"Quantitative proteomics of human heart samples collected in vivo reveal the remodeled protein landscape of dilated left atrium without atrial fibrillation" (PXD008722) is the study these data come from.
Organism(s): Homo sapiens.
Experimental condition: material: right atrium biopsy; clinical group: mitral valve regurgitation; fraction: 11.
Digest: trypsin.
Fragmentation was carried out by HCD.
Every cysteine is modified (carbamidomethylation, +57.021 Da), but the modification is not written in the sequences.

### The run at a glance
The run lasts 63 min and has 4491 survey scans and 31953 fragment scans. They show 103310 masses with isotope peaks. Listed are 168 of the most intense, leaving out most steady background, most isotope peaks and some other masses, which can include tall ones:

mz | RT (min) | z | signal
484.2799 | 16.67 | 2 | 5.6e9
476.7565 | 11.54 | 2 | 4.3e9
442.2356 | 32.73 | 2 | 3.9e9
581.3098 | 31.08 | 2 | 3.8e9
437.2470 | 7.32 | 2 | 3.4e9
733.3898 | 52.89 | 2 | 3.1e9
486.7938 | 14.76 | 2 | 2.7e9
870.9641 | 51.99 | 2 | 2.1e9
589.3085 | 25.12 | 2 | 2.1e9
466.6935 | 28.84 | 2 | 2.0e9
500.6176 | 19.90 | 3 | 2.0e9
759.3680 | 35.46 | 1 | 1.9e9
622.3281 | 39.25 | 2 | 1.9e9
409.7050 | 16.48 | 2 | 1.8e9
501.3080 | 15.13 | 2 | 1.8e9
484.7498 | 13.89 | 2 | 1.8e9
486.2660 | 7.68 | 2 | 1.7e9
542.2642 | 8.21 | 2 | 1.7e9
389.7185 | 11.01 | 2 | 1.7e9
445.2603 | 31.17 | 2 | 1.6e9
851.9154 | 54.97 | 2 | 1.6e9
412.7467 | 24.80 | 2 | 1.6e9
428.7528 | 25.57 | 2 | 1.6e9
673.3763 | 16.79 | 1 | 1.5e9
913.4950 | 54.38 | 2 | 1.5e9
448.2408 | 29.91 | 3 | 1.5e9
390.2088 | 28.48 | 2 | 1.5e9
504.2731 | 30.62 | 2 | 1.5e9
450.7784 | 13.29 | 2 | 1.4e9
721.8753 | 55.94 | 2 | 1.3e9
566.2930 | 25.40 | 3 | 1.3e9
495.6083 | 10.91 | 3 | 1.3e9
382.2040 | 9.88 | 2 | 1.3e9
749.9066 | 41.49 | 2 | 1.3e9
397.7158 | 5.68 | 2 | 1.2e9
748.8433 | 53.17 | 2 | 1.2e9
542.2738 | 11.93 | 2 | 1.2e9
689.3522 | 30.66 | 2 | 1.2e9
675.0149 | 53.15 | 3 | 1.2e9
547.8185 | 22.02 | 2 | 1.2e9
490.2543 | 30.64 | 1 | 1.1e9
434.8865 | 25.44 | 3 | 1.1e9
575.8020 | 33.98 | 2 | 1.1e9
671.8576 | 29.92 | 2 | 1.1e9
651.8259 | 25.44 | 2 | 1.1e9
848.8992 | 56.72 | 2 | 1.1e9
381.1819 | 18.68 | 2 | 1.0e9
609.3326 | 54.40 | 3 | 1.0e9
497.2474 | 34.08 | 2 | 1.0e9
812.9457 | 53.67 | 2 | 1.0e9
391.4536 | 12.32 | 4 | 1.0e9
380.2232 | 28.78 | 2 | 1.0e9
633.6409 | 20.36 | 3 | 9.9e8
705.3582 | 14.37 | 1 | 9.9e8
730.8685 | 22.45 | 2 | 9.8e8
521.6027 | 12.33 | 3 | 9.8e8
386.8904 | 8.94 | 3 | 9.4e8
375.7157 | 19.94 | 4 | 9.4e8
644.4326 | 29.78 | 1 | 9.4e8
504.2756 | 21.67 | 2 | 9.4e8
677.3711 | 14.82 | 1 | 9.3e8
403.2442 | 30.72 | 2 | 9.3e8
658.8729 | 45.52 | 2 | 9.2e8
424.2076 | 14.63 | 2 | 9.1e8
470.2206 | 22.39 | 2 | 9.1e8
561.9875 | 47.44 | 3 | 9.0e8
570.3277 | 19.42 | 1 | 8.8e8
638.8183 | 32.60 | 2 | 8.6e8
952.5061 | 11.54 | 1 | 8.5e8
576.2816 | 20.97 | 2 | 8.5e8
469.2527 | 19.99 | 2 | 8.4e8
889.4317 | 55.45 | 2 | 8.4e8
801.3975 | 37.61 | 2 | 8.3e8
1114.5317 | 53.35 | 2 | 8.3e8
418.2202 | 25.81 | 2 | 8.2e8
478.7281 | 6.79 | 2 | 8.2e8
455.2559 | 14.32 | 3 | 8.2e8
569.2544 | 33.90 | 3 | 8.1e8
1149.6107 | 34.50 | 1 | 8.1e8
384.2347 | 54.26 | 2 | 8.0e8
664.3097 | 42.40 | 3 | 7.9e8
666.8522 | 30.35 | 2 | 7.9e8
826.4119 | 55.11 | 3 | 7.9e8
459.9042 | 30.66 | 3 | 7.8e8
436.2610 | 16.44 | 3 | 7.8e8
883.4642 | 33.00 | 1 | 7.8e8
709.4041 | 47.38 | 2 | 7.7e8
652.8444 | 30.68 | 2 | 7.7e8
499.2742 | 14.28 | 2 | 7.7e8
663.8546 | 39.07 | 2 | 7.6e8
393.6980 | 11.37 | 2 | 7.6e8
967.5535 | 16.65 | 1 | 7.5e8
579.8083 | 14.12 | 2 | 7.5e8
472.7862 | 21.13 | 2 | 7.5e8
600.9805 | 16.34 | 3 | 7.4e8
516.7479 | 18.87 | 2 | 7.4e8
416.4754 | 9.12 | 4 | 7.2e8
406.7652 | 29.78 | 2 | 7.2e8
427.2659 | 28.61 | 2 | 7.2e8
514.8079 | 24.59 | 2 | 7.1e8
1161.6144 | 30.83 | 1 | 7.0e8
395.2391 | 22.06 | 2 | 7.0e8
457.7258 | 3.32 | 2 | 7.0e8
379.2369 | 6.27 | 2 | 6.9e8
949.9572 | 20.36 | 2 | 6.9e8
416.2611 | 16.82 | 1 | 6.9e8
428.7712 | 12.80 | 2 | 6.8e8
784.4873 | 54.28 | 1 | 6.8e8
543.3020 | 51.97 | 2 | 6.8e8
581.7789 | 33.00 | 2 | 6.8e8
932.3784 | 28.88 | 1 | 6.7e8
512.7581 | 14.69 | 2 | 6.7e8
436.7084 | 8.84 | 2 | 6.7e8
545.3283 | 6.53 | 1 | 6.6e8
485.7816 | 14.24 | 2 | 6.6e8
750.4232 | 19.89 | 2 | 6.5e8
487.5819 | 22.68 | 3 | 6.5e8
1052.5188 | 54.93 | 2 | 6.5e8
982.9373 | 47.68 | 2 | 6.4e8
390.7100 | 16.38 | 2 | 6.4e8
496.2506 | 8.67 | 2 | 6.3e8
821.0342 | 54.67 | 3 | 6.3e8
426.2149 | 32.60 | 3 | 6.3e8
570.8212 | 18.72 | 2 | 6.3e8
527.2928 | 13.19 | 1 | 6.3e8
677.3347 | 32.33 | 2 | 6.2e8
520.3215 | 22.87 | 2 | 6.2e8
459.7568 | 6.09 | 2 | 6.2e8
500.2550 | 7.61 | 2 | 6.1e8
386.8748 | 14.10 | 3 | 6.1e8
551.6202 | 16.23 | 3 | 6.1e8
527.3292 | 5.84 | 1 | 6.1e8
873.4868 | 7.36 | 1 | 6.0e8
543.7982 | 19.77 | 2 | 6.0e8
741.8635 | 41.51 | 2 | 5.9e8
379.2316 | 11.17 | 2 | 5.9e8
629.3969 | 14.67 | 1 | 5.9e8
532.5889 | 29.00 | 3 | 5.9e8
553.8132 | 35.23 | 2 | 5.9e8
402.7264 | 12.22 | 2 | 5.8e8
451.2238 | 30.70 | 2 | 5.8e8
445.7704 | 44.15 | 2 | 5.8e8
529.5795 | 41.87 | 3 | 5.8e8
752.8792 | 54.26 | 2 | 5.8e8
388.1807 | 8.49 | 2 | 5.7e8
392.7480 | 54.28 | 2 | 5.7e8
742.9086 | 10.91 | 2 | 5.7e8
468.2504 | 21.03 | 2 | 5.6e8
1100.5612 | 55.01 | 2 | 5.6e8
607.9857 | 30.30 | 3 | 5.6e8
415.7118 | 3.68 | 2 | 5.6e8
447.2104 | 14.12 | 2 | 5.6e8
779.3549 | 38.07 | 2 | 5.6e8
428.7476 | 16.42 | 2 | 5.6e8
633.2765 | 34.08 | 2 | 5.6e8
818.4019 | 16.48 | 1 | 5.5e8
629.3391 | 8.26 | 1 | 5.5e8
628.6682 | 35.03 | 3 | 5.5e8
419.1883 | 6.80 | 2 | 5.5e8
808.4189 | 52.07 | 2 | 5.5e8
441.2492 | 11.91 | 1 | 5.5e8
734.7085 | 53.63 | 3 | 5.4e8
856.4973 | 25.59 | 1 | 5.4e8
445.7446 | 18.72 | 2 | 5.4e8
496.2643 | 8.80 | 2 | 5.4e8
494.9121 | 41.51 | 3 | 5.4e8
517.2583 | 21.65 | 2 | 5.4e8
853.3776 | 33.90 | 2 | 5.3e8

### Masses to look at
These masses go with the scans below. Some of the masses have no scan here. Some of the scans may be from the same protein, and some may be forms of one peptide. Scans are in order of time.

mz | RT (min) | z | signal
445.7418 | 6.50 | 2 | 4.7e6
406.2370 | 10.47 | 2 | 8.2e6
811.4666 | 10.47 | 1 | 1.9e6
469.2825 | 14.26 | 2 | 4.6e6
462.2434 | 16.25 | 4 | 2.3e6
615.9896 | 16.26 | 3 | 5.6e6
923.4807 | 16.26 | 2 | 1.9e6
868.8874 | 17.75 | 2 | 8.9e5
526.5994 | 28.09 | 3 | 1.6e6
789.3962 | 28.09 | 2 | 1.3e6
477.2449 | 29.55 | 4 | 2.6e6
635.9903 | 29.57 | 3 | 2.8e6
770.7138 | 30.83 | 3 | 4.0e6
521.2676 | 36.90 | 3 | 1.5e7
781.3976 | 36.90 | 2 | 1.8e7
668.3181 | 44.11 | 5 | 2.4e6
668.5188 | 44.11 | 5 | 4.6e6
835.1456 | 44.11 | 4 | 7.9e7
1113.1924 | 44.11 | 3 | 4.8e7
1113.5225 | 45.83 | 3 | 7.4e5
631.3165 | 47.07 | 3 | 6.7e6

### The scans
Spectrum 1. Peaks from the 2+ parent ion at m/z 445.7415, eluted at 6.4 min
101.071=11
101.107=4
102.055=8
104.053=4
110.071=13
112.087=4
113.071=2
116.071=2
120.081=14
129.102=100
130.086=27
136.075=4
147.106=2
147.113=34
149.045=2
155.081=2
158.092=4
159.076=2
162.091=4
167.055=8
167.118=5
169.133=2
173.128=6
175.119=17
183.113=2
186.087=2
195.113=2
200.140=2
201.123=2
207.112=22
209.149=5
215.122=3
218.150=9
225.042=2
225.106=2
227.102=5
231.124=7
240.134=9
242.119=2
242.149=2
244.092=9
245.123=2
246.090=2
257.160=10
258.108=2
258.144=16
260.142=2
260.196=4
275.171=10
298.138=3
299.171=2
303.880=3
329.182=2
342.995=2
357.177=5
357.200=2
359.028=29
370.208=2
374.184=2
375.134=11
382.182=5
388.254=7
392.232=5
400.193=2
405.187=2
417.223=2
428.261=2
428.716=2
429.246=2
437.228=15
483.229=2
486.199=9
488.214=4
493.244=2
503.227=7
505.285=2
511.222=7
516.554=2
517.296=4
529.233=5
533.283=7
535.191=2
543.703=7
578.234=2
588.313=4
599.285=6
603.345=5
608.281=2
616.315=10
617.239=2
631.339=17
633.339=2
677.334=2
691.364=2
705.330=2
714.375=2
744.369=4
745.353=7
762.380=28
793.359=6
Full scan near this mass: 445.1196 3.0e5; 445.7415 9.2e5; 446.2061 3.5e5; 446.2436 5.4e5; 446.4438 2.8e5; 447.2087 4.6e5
Assignments:
* 147.113 = y1
* 275.171 = y2
* 388.254 = y3
* 517.296 = y4
* 631.339 = y5
* 762.380 = y6
* 260.142 = b2
* 374.184 = b3
* 503.227 = b4
* 616.315 = b5
* 744.369 = b6
* 129.102 = y1-18
* 130.086 = y1-17
* 257.160 = y2-18
* 258.144 = y2-17
* 745.353 = y6-17
* 486.199 = b4-17
* 599.285 = b5-17
* 101.107 = a1
* 588.313 = a5
* 437.228 = precursor-17^2
* 357.177 = internal NEI
* 375.134 = internal MNE
* 488.214 = internal MNEI
* 101.071 = Imm-Q
* 102.055 = Imm-E
* 104.053 = Imm-M
Match: KMNEIQK 0.90 or KMENIQK 0.05
The fragments do not clearly separate these candidates.

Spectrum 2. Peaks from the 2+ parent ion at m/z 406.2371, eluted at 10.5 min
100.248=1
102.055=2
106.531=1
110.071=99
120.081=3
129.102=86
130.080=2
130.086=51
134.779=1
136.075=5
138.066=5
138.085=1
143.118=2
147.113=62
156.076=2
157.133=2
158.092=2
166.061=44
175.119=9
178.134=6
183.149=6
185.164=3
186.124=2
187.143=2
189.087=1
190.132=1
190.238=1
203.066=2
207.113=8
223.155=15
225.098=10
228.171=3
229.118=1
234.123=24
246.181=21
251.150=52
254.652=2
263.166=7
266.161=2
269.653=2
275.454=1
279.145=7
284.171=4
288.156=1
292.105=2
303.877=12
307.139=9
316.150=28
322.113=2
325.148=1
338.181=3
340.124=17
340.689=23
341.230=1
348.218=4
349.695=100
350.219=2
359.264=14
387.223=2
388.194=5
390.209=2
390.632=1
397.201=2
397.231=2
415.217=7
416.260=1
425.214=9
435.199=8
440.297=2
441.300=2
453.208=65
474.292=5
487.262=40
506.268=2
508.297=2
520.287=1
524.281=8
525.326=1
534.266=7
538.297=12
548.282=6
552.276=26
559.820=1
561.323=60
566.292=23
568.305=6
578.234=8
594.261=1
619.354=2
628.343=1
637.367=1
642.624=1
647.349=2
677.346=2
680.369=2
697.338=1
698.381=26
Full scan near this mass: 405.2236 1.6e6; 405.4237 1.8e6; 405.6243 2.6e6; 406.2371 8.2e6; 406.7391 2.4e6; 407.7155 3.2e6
Assignments:
* 147.113 = y1
* 246.181 = y2
* 359.264 = y3
* 474.292 = y4
* 561.323 = y5
* 698.381 = y6
* 349.695 = y6^2
* 251.150 = b2
* 338.181 = b3
* 453.208 = b4
* 566.292 = b5
* 129.102 = y1-18
* 130.086 = y1-17
* 228.171 = y2-18
* 680.369 = y6-18
* 340.689 = y6-18^2
* 435.199 = b4-18
* 548.282 = b5-18
* 647.349 = b6-18
* 223.155 = a2
* 425.214 = a4
* 538.297 = a5
* 397.231 = precursor-18^2
* 203.066 = internal SD
* 225.098 = internal HS
* 229.118 = internal DI
* 316.150 = internal SDI
* 322.113 = internal HSD-18
* 340.124 = internal HSD
* 415.217 = internal SDIV
* 110.071 = Imm-H
Match: IHSDIVK 0.99

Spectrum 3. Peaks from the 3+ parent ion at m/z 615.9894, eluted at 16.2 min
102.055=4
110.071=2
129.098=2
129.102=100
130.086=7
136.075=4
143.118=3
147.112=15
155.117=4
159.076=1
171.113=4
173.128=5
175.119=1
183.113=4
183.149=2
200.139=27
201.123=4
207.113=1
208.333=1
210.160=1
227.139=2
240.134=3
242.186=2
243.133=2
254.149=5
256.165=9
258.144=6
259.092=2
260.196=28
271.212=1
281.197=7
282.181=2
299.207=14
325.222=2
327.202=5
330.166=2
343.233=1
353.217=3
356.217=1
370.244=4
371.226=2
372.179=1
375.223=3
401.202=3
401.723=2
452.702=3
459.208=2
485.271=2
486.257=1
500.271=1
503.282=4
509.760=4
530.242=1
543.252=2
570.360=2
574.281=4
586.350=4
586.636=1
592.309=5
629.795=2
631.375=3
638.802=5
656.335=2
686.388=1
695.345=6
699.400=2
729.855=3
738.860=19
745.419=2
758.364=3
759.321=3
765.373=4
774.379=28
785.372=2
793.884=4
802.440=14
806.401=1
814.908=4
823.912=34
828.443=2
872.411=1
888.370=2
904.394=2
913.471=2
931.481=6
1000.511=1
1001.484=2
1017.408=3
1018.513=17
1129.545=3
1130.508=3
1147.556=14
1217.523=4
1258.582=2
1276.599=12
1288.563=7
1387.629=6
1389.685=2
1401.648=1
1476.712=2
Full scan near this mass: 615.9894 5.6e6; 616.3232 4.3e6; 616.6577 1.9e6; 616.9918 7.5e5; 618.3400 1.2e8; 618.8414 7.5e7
Assignments:
* 147.112 = y1
* 260.196 = y2
* 375.223 = y3
* 503.282 = y4
* 631.375 = y5
* 745.419 = y6
* 802.440 = y7
* 401.723 = y7^2
* 931.481 = y8
* 1018.513 = y9
* 509.760 = y9^2
* 1147.556 = y10
* 574.281 = y10^2
* 1276.599 = y11
* 638.802 = y11^2
* 1389.685 = y12
* 695.345 = y12^2
* 1476.712 = y13
* 738.860 = y13^2
* 774.379 = y14^2
* 823.912 = y15^2
* 592.309 = y16^3
* 200.139 = b2
* 299.207 = b3
* 370.244 = b4
* 570.360 = b6
* 699.400 = b7
* 828.443 = b8
* 793.884 = b15^2
* 129.102 = y1-18
* 130.086 = y1-17
* 242.186 = y2-18
* 485.271 = y4-18
* 486.257 = y4-17
* 913.471 = y8-18
* 1000.511 = y9-18
* 1001.484 = y9-17
* 1129.545 = y10-18
* 1258.582 = y11-18
* 629.795 = y11-18^2
* 729.855 = y13-18^2
* 765.373 = y14-18^2
* 814.908 = y15-18^2
* 183.113 = b2-17
* 281.197 = b3-18
* 282.181 = b3-17
* 353.217 = b4-17
* 785.372 = b15-17^2
* 271.212 = a3
* 143.118 = internal VA-28
* 159.076 = internal AS
* 171.113 = internal VA
* 173.128 = internal SL-28
* 201.123 = internal SL
* 240.134 = internal VAS-18
* 243.133 = internal LE
* 258.144 = internal VAS
* 259.092 = internal EE
* 330.166 = internal SLE
* 371.226 = internal VASL
* 401.202 = internal ASLE
* 459.208 = internal SLEE
* 102.055 = Imm-E
Match: AKVASLEESEGNKQDLK 0.99

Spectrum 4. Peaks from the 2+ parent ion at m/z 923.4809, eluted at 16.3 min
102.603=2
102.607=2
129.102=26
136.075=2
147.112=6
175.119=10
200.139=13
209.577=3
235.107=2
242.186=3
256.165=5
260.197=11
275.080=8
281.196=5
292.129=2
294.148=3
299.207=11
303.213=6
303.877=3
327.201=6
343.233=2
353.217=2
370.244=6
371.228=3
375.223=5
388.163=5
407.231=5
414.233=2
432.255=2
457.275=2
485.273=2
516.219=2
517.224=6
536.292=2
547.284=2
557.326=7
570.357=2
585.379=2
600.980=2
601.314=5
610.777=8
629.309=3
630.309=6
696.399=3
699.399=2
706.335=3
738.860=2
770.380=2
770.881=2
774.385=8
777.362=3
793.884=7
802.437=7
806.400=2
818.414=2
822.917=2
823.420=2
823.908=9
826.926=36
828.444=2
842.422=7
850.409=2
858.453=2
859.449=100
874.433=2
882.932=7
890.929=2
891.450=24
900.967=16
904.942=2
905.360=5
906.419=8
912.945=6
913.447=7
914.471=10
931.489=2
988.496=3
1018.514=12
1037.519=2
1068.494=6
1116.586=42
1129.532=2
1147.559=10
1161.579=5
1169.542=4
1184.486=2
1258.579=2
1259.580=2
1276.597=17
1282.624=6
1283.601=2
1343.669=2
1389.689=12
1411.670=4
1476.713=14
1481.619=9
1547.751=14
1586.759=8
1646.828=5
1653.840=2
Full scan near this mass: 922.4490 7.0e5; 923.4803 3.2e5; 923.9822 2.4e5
The same neutral mass as scan 3, in a different charge state and at about the same time. The peaks in common include scan 3's y9, y10, y11, y12, y13, y13^2, y14^2 and y15^2.
Assignments:
* 147.112 = y1
* 260.197 = y2
* 375.223 = y3
* 802.437 = y7
* 931.489 = y8
* 1018.514 = y9
* 1147.559 = y10
* 1276.597 = y11
* 1389.689 = y12
* 1476.713 = y13
* 738.860 = y13^2
* 1547.751 = y14
* 774.385 = y14^2
* 1646.828 = y15
* 823.908 = y15^2
* 200.139 = b2
* 299.207 = b3
* 370.244 = b4
* 457.275 = b5
* 570.357 = b6
* 699.399 = b7
* 828.444 = b8
* 1343.669 = b13
* 1586.759 = b15
* 793.884 = b15^2
* 129.102 = y1-18
* 242.186 = y2-18
* 485.273 = y4-18
* 1258.579 = y11-18
* 1259.580 = y11-17
* 281.196 = b3-18
* 353.217 = b4-17
* 914.471 = precursor-18^2
* 371.228 = internal VASL
Match: AKVASLEESEGNKQDLK 0.99

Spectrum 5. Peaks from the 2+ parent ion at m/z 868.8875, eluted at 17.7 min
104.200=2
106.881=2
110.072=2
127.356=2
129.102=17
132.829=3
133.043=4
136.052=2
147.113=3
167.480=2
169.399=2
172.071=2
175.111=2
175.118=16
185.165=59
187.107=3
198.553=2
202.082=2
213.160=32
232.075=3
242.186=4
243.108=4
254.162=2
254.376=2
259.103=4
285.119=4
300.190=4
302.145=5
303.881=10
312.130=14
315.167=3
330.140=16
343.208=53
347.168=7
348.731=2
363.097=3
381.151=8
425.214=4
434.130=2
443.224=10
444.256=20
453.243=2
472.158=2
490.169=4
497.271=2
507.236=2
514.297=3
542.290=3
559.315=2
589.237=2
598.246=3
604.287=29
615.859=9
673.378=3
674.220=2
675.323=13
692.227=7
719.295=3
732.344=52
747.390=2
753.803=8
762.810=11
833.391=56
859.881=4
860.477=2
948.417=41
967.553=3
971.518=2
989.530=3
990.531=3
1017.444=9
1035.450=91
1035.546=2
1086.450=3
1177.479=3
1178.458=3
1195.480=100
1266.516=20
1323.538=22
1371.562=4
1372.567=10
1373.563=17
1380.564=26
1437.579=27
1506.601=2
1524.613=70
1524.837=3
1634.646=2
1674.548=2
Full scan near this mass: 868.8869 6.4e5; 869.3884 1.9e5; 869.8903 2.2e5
Assignments:
* 175.118 = y1
* 343.208 = y3
* 444.256 = y4
* 604.287 = y5
* 675.323 = y6
* 732.344 = y7
* 833.391 = y8
* 948.417 = y9
* 1035.450 = y10
* 1195.480 = y11
* 598.246 = y11^2
* 1266.516 = y12
* 1323.538 = y13
* 1380.564 = y14
* 1437.579 = y15
* 719.295 = y15^2
* 1524.613 = y16
* 762.810 = y16^2
* 213.160 = b2
* 300.190 = b3
* 542.290 = b7
* 1017.444 = y10-18
* 1177.479 = y11-18
* 1178.458 = y11-17
* 589.237 = y11-18^2
* 1506.601 = y16-18
* 753.803 = y16-18^2
* 453.243 = b6-18
* 185.165 = a2
* 514.297 = a7
* 859.881 = precursor-18^2
* 172.071 = internal GGG
* 187.107 = internal VS
* 202.082 = internal SGG
* 232.075 = internal AC
* 243.108 = internal GGGA
* 259.103 = internal SGGG
* 363.097 = internal CSD
* 434.130 = internal ACSD
* 133.043 = Imm-C(cam)
Match: LVSGGGACSDTGACTPAR 0.99

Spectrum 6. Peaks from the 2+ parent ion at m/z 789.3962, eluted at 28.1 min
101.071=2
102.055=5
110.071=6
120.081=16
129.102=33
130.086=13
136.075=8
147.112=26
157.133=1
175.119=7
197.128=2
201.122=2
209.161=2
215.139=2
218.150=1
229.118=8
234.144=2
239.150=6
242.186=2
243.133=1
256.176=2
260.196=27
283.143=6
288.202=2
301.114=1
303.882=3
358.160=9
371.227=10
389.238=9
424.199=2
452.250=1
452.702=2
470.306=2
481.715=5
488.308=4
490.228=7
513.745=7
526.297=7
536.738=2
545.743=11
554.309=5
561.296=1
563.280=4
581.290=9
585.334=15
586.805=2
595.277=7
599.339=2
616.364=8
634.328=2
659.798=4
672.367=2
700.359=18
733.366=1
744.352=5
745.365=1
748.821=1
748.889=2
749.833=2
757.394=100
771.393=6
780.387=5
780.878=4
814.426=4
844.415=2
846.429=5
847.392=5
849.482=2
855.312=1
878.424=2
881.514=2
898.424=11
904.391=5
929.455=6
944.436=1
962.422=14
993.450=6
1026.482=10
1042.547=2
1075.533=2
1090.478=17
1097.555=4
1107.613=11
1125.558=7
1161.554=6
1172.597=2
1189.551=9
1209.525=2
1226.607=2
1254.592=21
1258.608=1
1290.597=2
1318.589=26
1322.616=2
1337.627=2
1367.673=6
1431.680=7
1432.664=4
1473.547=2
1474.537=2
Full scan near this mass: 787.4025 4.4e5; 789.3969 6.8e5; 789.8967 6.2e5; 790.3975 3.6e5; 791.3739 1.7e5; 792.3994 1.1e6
Assignments:
* 147.112 = y1
* 260.196 = y2
* 389.238 = y3
* 488.308 = y4
* 616.364 = y5
* 878.424 = y7
* 993.450 = y8
* 1209.525 = y10
* 1322.616 = y11
* 256.176 = b2
* 470.306 = b4
* 585.334 = b5
* 700.359 = b6
* 847.392 = b7
* 424.199 = b7^2
* 962.422 = b8
* 481.715 = b8^2
* 1090.478 = b9
* 545.743 = b9^2
* 1189.551 = b10
* 595.277 = b10^2
* 1318.589 = b11
* 659.798 = b11^2
* 1431.680 = b12
* 129.102 = y1-18
* 130.086 = y1-17
* 242.186 = y2-18
* 371.227 = y3-18
* 599.339 = y5-17
* 814.426 = y7-64
* 929.455 = y8-64
* 1258.608 = y11-64
* 239.150 = b2-17
* 898.424 = b8-64
* 1026.482 = b9-64
* 536.738 = b9-18^2
* 1254.592 = b11-64
* 1367.673 = b12-64
* 672.367 = a6
* 1161.554 = a10
* 1290.597 = a11
* 757.394 = precursor-64^2
* 780.387 = precursor-18^2
* 780.878 = precursor-17^2
* 101.071 = Imm-Q
* 102.055 = Imm-E
Match: VRITDDM[Oxidation]DQVELK 0.99

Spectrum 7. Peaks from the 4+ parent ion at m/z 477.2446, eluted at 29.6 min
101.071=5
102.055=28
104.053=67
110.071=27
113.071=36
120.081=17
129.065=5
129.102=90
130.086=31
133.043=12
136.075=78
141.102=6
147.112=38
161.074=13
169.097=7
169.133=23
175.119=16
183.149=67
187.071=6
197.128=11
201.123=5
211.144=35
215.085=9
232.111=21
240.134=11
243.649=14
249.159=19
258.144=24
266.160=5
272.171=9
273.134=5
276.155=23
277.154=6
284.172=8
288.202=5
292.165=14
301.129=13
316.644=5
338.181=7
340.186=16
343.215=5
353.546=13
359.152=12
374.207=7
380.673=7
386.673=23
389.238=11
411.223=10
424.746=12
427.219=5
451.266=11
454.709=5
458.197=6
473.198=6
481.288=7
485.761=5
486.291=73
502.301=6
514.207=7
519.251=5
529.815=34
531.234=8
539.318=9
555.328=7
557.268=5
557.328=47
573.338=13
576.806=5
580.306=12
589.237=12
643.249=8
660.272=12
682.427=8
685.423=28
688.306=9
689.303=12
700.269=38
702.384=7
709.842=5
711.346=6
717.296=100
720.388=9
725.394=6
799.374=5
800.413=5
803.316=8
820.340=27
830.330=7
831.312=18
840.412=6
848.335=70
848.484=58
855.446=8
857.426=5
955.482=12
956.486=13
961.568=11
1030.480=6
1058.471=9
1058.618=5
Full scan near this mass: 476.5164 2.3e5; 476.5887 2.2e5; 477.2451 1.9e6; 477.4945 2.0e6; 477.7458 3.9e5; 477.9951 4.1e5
Assignments:
* 147.112 = y1
* 276.155 = y2
* 389.238 = y3
* 486.291 = y4
* 243.649 = y4^2
* 557.328 = y5
* 685.423 = y6
* 343.215 = y6^2
* 848.484 = y7
* 424.746 = y7^2
* 961.568 = y8
* 481.288 = y8^2
* 1058.618 = y9
* 529.815 = y9^2
* 353.546 = y9^3
* 531.234 = b4
* 660.272 = b5
* 717.296 = b6
* 359.152 = b6^2
* 848.335 = b7
* 473.198 = b8^2
* 1058.471 = b9
* 129.102 = y1-18
* 130.086 = y1-17
* 258.144 = y2-18
* 539.318 = y5-18
* 514.207 = b4-17
* 643.249 = b5-17
* 700.269 = b6-17
* 830.330 = b7-18
* 831.312 = b7-17
* 133.043 = a1
* 232.111 = a2
* 689.303 = a6
* 820.340 = a7
* 1030.480 = a9
* 141.102 = internal AP-28
* 169.097 = internal AP
* 183.149 = internal PI-28
* 187.071 = internal EG
* 211.144 = internal PI
* 249.159 = internal IY-28
* 277.154 = internal IY
* 292.165 = internal YK
* 340.186 = internal PLE
* 374.207 = internal PIY
* 411.223 = internal APLE
* 458.197 = internal RDEG
* 502.301 = internal PIYK
* 573.338 = internal PIYKA
* 102.055 = Imm-E
* 104.053 = Imm-M
* 136.075 = Imm-Y
Match: CVRDEGMPIYKAPLEK 0.99

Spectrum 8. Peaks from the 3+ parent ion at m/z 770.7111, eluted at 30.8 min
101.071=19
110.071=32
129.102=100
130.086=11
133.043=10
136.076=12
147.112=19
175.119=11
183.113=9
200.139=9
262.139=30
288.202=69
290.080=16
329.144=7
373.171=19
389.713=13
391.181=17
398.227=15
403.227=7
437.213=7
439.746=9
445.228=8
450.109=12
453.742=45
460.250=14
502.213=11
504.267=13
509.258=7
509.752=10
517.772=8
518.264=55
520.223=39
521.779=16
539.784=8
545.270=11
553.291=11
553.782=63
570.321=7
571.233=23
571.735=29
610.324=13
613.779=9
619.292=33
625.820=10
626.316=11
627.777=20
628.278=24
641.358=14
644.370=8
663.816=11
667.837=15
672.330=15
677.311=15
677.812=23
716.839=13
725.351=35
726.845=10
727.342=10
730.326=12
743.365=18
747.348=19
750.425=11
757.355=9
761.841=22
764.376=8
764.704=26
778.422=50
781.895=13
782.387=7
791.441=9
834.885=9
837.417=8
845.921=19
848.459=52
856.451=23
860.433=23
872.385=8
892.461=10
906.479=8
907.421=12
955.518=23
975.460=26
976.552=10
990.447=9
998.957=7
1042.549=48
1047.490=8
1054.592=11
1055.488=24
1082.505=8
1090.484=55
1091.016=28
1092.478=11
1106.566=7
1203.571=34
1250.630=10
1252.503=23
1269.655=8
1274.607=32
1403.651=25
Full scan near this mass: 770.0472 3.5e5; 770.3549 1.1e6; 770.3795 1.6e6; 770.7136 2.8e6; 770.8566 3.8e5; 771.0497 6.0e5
Assignments:
* 147.112 = y1
* 262.139 = y2
* 391.181 = y3
* 520.223 = y4
* 200.139 = b2
* 570.321 = b5
* 641.358 = b6
* 778.422 = b7
* 389.713 = b7^2
* 906.479 = b8
* 453.742 = b8^2
* 517.772 = b9^2
* 860.433 = b15^2
* 1082.505 = b19^2
* 129.102 = y1-18
* 130.086 = y1-17
* 373.171 = y3-18
* 502.213 = y4-18
* 990.447 = y17-18^2
* 1047.490 = y18-17^2
* 183.113 = b2-17
* 553.291 = b5-17
* 445.228 = b8-17^2
* 509.258 = b9-17^2
* 750.425 = a7
* 764.704 = precursor-18^3
* 329.144 = internal QEA
* 101.071 = Imm-Q
* 110.071 = Imm-H
Match: KALQEAHQQTLDDLQAEEDK 0.99
Likely co-fragmented peptide: CECNKGFQLDLR [z=2] - y1 175.119, y2 288.202, b2 290.080, y3 403.227, b3 450.109, y5 644.370, y6 791.441, y7 848.459, y8 976.552, y10 1250.630, b10 1252.503

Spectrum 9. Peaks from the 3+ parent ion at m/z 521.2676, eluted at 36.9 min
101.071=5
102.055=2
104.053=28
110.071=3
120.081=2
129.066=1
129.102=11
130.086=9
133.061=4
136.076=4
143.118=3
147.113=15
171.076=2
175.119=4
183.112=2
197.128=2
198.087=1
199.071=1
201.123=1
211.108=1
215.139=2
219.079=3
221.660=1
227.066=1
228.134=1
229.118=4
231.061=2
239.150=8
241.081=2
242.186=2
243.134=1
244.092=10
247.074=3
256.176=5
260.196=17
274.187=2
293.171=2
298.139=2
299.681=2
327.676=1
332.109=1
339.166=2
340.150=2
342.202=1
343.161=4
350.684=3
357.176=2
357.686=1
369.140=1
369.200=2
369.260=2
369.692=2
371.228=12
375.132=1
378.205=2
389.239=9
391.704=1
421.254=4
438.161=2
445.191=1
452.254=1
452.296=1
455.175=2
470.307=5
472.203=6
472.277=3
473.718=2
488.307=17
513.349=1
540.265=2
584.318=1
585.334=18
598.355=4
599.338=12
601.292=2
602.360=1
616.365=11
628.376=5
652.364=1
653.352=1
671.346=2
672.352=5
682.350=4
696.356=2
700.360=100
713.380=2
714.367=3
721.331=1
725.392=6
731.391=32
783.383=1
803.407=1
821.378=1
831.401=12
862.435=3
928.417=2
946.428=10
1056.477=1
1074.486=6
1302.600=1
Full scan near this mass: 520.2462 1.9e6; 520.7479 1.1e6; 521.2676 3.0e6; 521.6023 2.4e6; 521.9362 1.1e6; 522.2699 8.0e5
Relative to scan 6, the neutral mass is about 16.00 Da lighter. Recurring here: that scan's b4, b5, b6, y1, y2, y3, y4 and y5. Moved by the same mass, divided by the ion's charge: that scan's b7 to 831.401, b8 to 946.428, b8^2 to 473.718, b9 to 1074.486, b11 to 1302.600.
Assignments:
* 147.113 = y1
* 260.196 = y2
* 389.239 = y3
* 488.307 = y4
* 616.365 = y5
* 731.391 = y6
* 862.435 = y7
* 256.176 = b2
* 369.260 = b3
* 470.307 = b4
* 585.334 = b5
* 293.171 = b5^2
* 700.360 = b6
* 350.684 = b6^2
* 831.401 = b7
* 946.428 = b8
* 473.718 = b8^2
* 1074.486 = b9
* 1302.600 = b11
* 129.102 = y1-18
* 130.086 = y1-17
* 242.186 = y2-18
* 371.228 = y3-18
* 598.355 = y5-18
* 599.338 = y5-17
* 299.681 = y5-18^2
* 713.380 = y6-18
* 714.367 = y6-17
* 357.686 = y6-17^2
* 239.150 = b2-17
* 120.081 = b2-17^2
* 452.296 = b4-18
* 682.350 = b6-18
* 928.417 = b8-18
* 1056.477 = b9-18
* 803.407 = a7
* 197.128 = internal IT-18
* 201.123 = internal VE-28
* 211.108 = internal VE-18
* 215.139 = internal IT
* 219.079 = internal DM-28
* 228.134 = internal QV
* 229.118 = internal VE
* 231.061 = internal DD
* 243.134 = internal EL
* 244.092 = internal DQ
* 247.074 = internal DM
* 332.109 = internal TDD
* 339.166 = internal QVE-18
* 342.202 = internal VEL
* 343.161 = internal DQV
* 357.176 = internal QVE
* 375.132 = internal MDQ
* 445.191 = internal ITDD
* 472.203 = internal DQVE
* 101.071 = Imm-Q
* 102.055 = Imm-E
* 104.053 = Imm-M
Match: VRITDDMDQVELK 0.99

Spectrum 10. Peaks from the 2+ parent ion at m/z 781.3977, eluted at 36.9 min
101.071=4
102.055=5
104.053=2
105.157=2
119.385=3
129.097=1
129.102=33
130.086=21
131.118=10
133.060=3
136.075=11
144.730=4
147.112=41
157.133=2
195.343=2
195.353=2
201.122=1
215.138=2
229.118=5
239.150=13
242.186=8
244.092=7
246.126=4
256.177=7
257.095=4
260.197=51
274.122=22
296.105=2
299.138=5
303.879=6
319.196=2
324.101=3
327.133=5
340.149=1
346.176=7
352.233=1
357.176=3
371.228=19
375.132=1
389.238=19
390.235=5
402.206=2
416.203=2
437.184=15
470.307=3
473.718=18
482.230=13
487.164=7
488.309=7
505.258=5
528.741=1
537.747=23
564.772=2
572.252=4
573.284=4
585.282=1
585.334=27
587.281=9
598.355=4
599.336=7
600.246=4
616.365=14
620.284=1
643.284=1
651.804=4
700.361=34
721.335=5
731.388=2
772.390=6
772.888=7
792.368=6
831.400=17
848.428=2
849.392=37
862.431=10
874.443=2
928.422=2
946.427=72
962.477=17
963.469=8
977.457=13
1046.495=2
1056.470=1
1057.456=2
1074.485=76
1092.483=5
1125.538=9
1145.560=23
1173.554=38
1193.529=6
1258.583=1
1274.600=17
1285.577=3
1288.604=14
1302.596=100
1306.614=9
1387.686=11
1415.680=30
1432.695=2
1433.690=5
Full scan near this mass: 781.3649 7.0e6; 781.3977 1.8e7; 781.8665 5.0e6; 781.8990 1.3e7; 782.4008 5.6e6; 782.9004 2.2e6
The same neutral mass as scan 9, at another charge and at about the same time. Shared peaks include that scan's b11, y1, y2, y3, y4, y5, y6 and y7.
Assignments:
* 147.112 = y1
* 260.197 = y2
* 389.238 = y3
* 488.309 = y4
* 616.365 = y5
* 731.388 = y6
* 862.431 = y7
* 977.457 = y8
* 1092.483 = y9
* 1193.529 = y10
* 1306.614 = y11
* 256.177 = b2
* 470.307 = b4
* 585.334 = b5
* 700.361 = b6
* 831.400 = b7
* 416.203 = b7^2
* 946.427 = b8
* 473.718 = b8^2
* 1074.485 = b9
* 537.747 = b9^2
* 1173.554 = b10
* 587.281 = b10^2
* 1302.596 = b11
* 651.804 = b11^2
* 1415.680 = b12
* 129.102 = y1-18
* 130.086 = y1-17
* 242.186 = y2-18
* 371.228 = y3-18
* 598.355 = y5-18
* 599.336 = y5-17
* 1288.604 = y11-18
* 239.150 = b2-17
* 352.233 = b3-17
* 928.422 = b8-18
* 1056.470 = b9-18
* 1057.456 = b9-17
* 528.741 = b9-18^2
* 1285.577 = b11-17
* 643.284 = b11-17^2
* 1046.495 = a9
* 1145.560 = a10
* 1274.600 = a11
* 1387.686 = a12
* 772.390 = precursor-18^2
* 772.888 = precursor-17^2
* 201.122 = internal VE-28
* 215.138 = internal IT
* 229.118 = internal VE
* 244.092 = internal DQ
* 357.176 = internal QVE
* 375.132 = internal MDQ
* 101.071 = Imm-Q
* 102.055 = Imm-E
* 104.053 = Imm-M
Match: VRITDDMDQVELK 0.99
Likely co-fragmented peptide: LCYYIGATDDAATK [z=2] - b2 274.122, y3 319.196, y4 390.235, b3 437.184, y5 505.258, b4 600.246, y6 620.284, y7 721.335, y8 792.368, y9 849.392, y10 962.477, y11 1125.538

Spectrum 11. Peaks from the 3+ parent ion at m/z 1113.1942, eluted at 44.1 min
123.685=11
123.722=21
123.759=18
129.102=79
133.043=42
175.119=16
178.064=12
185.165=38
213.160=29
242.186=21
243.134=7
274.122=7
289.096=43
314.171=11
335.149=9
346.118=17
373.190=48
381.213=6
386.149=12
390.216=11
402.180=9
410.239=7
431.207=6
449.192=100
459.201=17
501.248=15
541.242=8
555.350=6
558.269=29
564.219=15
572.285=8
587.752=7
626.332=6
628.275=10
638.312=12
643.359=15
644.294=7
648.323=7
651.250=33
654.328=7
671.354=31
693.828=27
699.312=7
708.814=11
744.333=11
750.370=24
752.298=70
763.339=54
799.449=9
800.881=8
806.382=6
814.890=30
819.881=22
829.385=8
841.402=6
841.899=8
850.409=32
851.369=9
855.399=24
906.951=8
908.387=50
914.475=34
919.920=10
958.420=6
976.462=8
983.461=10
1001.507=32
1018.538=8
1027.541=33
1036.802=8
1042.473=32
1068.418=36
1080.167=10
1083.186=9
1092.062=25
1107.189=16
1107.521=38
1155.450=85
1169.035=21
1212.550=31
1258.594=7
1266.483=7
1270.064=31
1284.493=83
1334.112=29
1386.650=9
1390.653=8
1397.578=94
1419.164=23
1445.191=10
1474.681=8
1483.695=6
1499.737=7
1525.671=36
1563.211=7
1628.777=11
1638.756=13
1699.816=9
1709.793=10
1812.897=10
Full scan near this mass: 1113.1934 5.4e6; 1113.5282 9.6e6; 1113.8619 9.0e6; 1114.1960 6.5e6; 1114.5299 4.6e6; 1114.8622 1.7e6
Assignments:
* 175.119 = y1
* 335.149 = y2
* 449.192 = y3
* 564.219 = y4
* 651.250 = y5
* 752.298 = y6
* 851.369 = y7
* 908.387 = y8
* 1068.418 = y9
* 1155.450 = y10
* 1284.493 = y11
* 1397.578 = y12
* 1525.671 = y13
* 763.339 = y13^2
* 1638.756 = y14
* 819.881 = y14^2
* 1709.793 = y15
* 855.399 = y15^2
* 919.920 = y16^2
* 976.462 = y17^2
* 1169.035 = y20^2
* 1212.550 = y21^2
* 1270.064 = y22^2
* 1334.112 = y23^2
* 1390.653 = y24^2
* 1419.164 = y25^2
* 1563.211 = y27^2
* 1042.473 = y27^3
* 1080.167 = y28^3
* 213.160 = b2
* 373.190 = b3
* 501.248 = b4
* 558.269 = b5
* 671.354 = b6
* 799.449 = b7
* 914.475 = b8
* 1001.507 = b9
* 1258.594 = b11
* 1386.650 = b12
* 693.828 = b12^2
* 1499.737 = b13
* 750.370 = b13^2
* 1628.777 = b14
* 814.890 = b14^2
* 1699.816 = b15
* 850.409 = b15^2
* 1812.897 = b16
* 906.951 = b16^2
* 1027.541 = b18^2
* 1092.062 = b19^2
* 1445.191 = b26^2
* 1266.483 = y11-18
* 1474.681 = y26-17^2
* 541.242 = b5-17
* 654.328 = b6-17
* 806.382 = b14-17^2
* 841.402 = b15-18^2
* 841.899 = b15-17^2
* 1018.538 = b18-18^2
* 185.165 = a2
* 643.359 = a6
* 1107.189 = precursor-18^3
* 1107.521 = precursor-17^3
* 242.186 = internal LK
* 243.134 = internal LE
* 274.122 = internal LC
* 289.096 = internal CQ
* 314.171 = internal LEA
* 346.118 = internal CQG
* 386.149 = internal PCQ
* 402.180 = internal LCQ
* 459.201 = internal LCQG
* 628.275 = internal PCQLE
* 699.312 = internal PCQLEA
* 133.043 = Imm-C(cam)
Match: VLCQGLKDSPCQLEALKLESCGVTSDNCR 0.99

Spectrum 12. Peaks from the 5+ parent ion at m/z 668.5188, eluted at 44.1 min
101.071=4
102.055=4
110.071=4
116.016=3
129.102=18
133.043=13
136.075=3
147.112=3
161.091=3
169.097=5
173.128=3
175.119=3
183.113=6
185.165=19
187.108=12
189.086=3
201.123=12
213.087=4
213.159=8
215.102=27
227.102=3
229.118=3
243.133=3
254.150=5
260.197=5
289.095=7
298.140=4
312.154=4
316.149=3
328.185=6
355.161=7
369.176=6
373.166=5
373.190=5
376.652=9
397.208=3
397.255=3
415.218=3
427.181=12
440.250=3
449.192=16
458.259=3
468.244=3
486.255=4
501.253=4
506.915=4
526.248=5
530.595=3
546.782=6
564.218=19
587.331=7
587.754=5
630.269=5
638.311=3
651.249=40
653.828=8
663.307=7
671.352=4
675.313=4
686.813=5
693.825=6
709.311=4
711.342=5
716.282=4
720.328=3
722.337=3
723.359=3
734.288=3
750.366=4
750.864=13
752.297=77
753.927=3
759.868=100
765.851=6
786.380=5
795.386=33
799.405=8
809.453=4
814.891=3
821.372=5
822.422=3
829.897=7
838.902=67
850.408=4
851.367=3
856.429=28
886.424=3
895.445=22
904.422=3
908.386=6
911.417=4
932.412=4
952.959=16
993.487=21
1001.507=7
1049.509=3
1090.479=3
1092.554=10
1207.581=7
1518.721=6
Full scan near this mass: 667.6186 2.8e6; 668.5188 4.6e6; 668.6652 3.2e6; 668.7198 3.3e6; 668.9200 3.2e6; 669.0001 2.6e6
Assignments:
* 175.119 = y1
* 449.192 = y3
* 564.218 = y4
* 651.249 = y5
* 752.297 = y6
* 376.652 = y6^2
* 851.367 = y7
* 908.386 = y8
* 213.159 = b2
* 373.190 = b3
* 671.352 = b6
* 1001.507 = b9
* 693.825 = b12^2
* 750.366 = b13^2
* 814.891 = b14^2
* 850.408 = b15^2
* 734.288 = y6-18
* 185.165 = a2
* 458.259 = internal KLES
* 101.071 = Imm-Q
* 102.055 = Imm-E
* 133.043 = Imm-C(cam)
* 750.864 = b13^2+i
Match: VLCQGLKDSPCQLEALKLESCGVTSDNCR with an M+1 precursor 0.99

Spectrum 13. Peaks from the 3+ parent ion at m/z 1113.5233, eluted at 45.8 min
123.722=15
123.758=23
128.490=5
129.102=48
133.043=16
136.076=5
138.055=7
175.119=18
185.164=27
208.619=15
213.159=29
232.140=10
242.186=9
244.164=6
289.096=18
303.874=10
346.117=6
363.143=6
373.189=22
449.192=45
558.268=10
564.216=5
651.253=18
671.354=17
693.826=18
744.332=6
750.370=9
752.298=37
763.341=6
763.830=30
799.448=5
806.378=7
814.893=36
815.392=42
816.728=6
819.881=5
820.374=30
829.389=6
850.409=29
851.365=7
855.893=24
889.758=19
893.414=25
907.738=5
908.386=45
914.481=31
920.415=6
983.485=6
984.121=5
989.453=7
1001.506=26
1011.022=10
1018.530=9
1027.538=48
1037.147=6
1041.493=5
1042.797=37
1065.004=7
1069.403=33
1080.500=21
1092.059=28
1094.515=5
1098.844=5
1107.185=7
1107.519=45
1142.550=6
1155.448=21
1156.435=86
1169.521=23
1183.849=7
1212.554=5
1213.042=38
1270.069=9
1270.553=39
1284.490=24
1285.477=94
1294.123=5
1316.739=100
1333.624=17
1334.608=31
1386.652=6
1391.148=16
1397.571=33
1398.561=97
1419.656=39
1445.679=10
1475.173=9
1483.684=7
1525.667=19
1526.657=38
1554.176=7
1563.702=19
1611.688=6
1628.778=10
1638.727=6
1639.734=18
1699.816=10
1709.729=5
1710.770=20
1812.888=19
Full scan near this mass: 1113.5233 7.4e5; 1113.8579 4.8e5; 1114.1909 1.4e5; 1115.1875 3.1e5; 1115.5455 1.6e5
Assignments: -
Match: no peptide assigned

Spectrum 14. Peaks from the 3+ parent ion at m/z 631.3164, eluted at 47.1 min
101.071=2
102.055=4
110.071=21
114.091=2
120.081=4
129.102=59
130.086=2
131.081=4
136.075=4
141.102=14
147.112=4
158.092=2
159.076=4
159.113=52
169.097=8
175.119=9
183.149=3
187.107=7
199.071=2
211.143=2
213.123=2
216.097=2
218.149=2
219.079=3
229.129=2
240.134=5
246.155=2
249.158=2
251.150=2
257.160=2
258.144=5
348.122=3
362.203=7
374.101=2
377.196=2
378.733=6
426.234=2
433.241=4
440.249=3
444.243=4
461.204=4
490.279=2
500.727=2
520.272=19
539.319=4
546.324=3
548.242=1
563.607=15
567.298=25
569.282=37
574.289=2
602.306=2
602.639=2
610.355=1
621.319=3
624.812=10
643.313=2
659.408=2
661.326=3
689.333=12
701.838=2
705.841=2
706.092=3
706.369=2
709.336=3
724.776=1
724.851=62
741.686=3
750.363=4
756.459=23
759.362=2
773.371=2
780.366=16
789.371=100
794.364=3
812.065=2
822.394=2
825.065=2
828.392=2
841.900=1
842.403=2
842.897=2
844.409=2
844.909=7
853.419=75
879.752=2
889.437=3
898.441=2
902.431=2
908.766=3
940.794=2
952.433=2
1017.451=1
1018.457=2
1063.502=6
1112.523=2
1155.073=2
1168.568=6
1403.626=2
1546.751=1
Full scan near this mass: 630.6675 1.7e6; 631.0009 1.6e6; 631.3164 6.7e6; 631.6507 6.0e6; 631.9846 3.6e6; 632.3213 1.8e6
Assignments:
* 175.119 = y1
* 246.155 = y2
* 377.196 = y3
* 490.279 = y4
* 621.319 = y5
* 750.363 = y6
* 567.298 = y9^2
* 624.812 = y10^2
* 689.333 = y11^2
* 724.851 = y12^2
* 789.371 = y13^2
* 853.419 = y14^2
* 569.282 = y14^3
* 602.306 = y15^3
* 187.107 = b2
* 444.243 = b4
* 258.144 = b5^2
* 701.838 = b12^2
* 158.092 = y1-17
* 229.129 = y2-17
* 889.437 = y7-17
* 780.366 = y13-18^2
* 844.409 = y14-18^2
* 844.909 = y14-17^2
* 169.097 = b2-18
* 426.234 = b4-18
* 159.113 = a2
* 102.055 = Imm-E
* 602.639 = y15^3+i
Match: SVKEAEDNIREMLMAR 0.99

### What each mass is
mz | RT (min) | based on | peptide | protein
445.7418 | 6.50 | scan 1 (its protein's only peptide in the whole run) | KMNEIQK | SOS1 (or a close relative) (rests on one peptide)
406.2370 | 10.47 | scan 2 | IHSDIVK | PYGL
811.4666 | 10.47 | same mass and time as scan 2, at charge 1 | IHSDIVK | PYGL
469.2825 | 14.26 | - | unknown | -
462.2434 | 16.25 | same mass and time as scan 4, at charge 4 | AKVASLEESEGNKQDLK | CKAP4
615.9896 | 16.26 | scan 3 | AKVASLEESEGNKQDLK | CKAP4
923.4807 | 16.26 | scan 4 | AKVASLEESEGNKQDLK | CKAP4
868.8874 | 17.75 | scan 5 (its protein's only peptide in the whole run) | LVSGGGACSDTGACTPAR | HOOK1 (rests on one peptide)
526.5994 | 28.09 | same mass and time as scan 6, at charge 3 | VRITDDM[Oxidation]DQVELK | DNAJA4
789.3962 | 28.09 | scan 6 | VRITDDM[Oxidation]DQVELK | DNAJA4
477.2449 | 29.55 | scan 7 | CVRDEGMPIYKAPLEK | DNAJA4
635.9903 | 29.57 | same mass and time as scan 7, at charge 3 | CVRDEGMPIYKAPLEK | DNAJA4
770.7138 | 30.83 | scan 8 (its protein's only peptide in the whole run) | KALQEAHQQTLDDLQAEEDK | MYH1 (or a close relative) (rests on one peptide)
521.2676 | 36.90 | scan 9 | VRITDDMDQVELK | DNAJA4
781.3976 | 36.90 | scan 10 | VRITDDMDQVELK | DNAJA4
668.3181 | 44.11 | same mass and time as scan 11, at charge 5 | VLCQGLKDSPCQLEALKLESCGVTSDNCR | RNH1
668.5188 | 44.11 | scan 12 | VLCQGLKDSPCQLEALKLESCGVTSDNCR with an M+1 precursor | RNH1
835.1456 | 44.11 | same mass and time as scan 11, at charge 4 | VLCQGLKDSPCQLEALKLESCGVTSDNCR | RNH1
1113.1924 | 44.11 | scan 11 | VLCQGLKDSPCQLEALKLESCGVTSDNCR | RNH1
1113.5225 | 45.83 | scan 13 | unknown | -
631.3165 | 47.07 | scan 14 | SVKEAEDNIREMLMAR | PFDN1

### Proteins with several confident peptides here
- Scans 6, 7, 9 and 10: 2 peptides of DnaJ homolog subfamily A member 4 (DNAJA4, Q8WW22). These scans cover residues 303-318 and 353-365 of its 397 residues.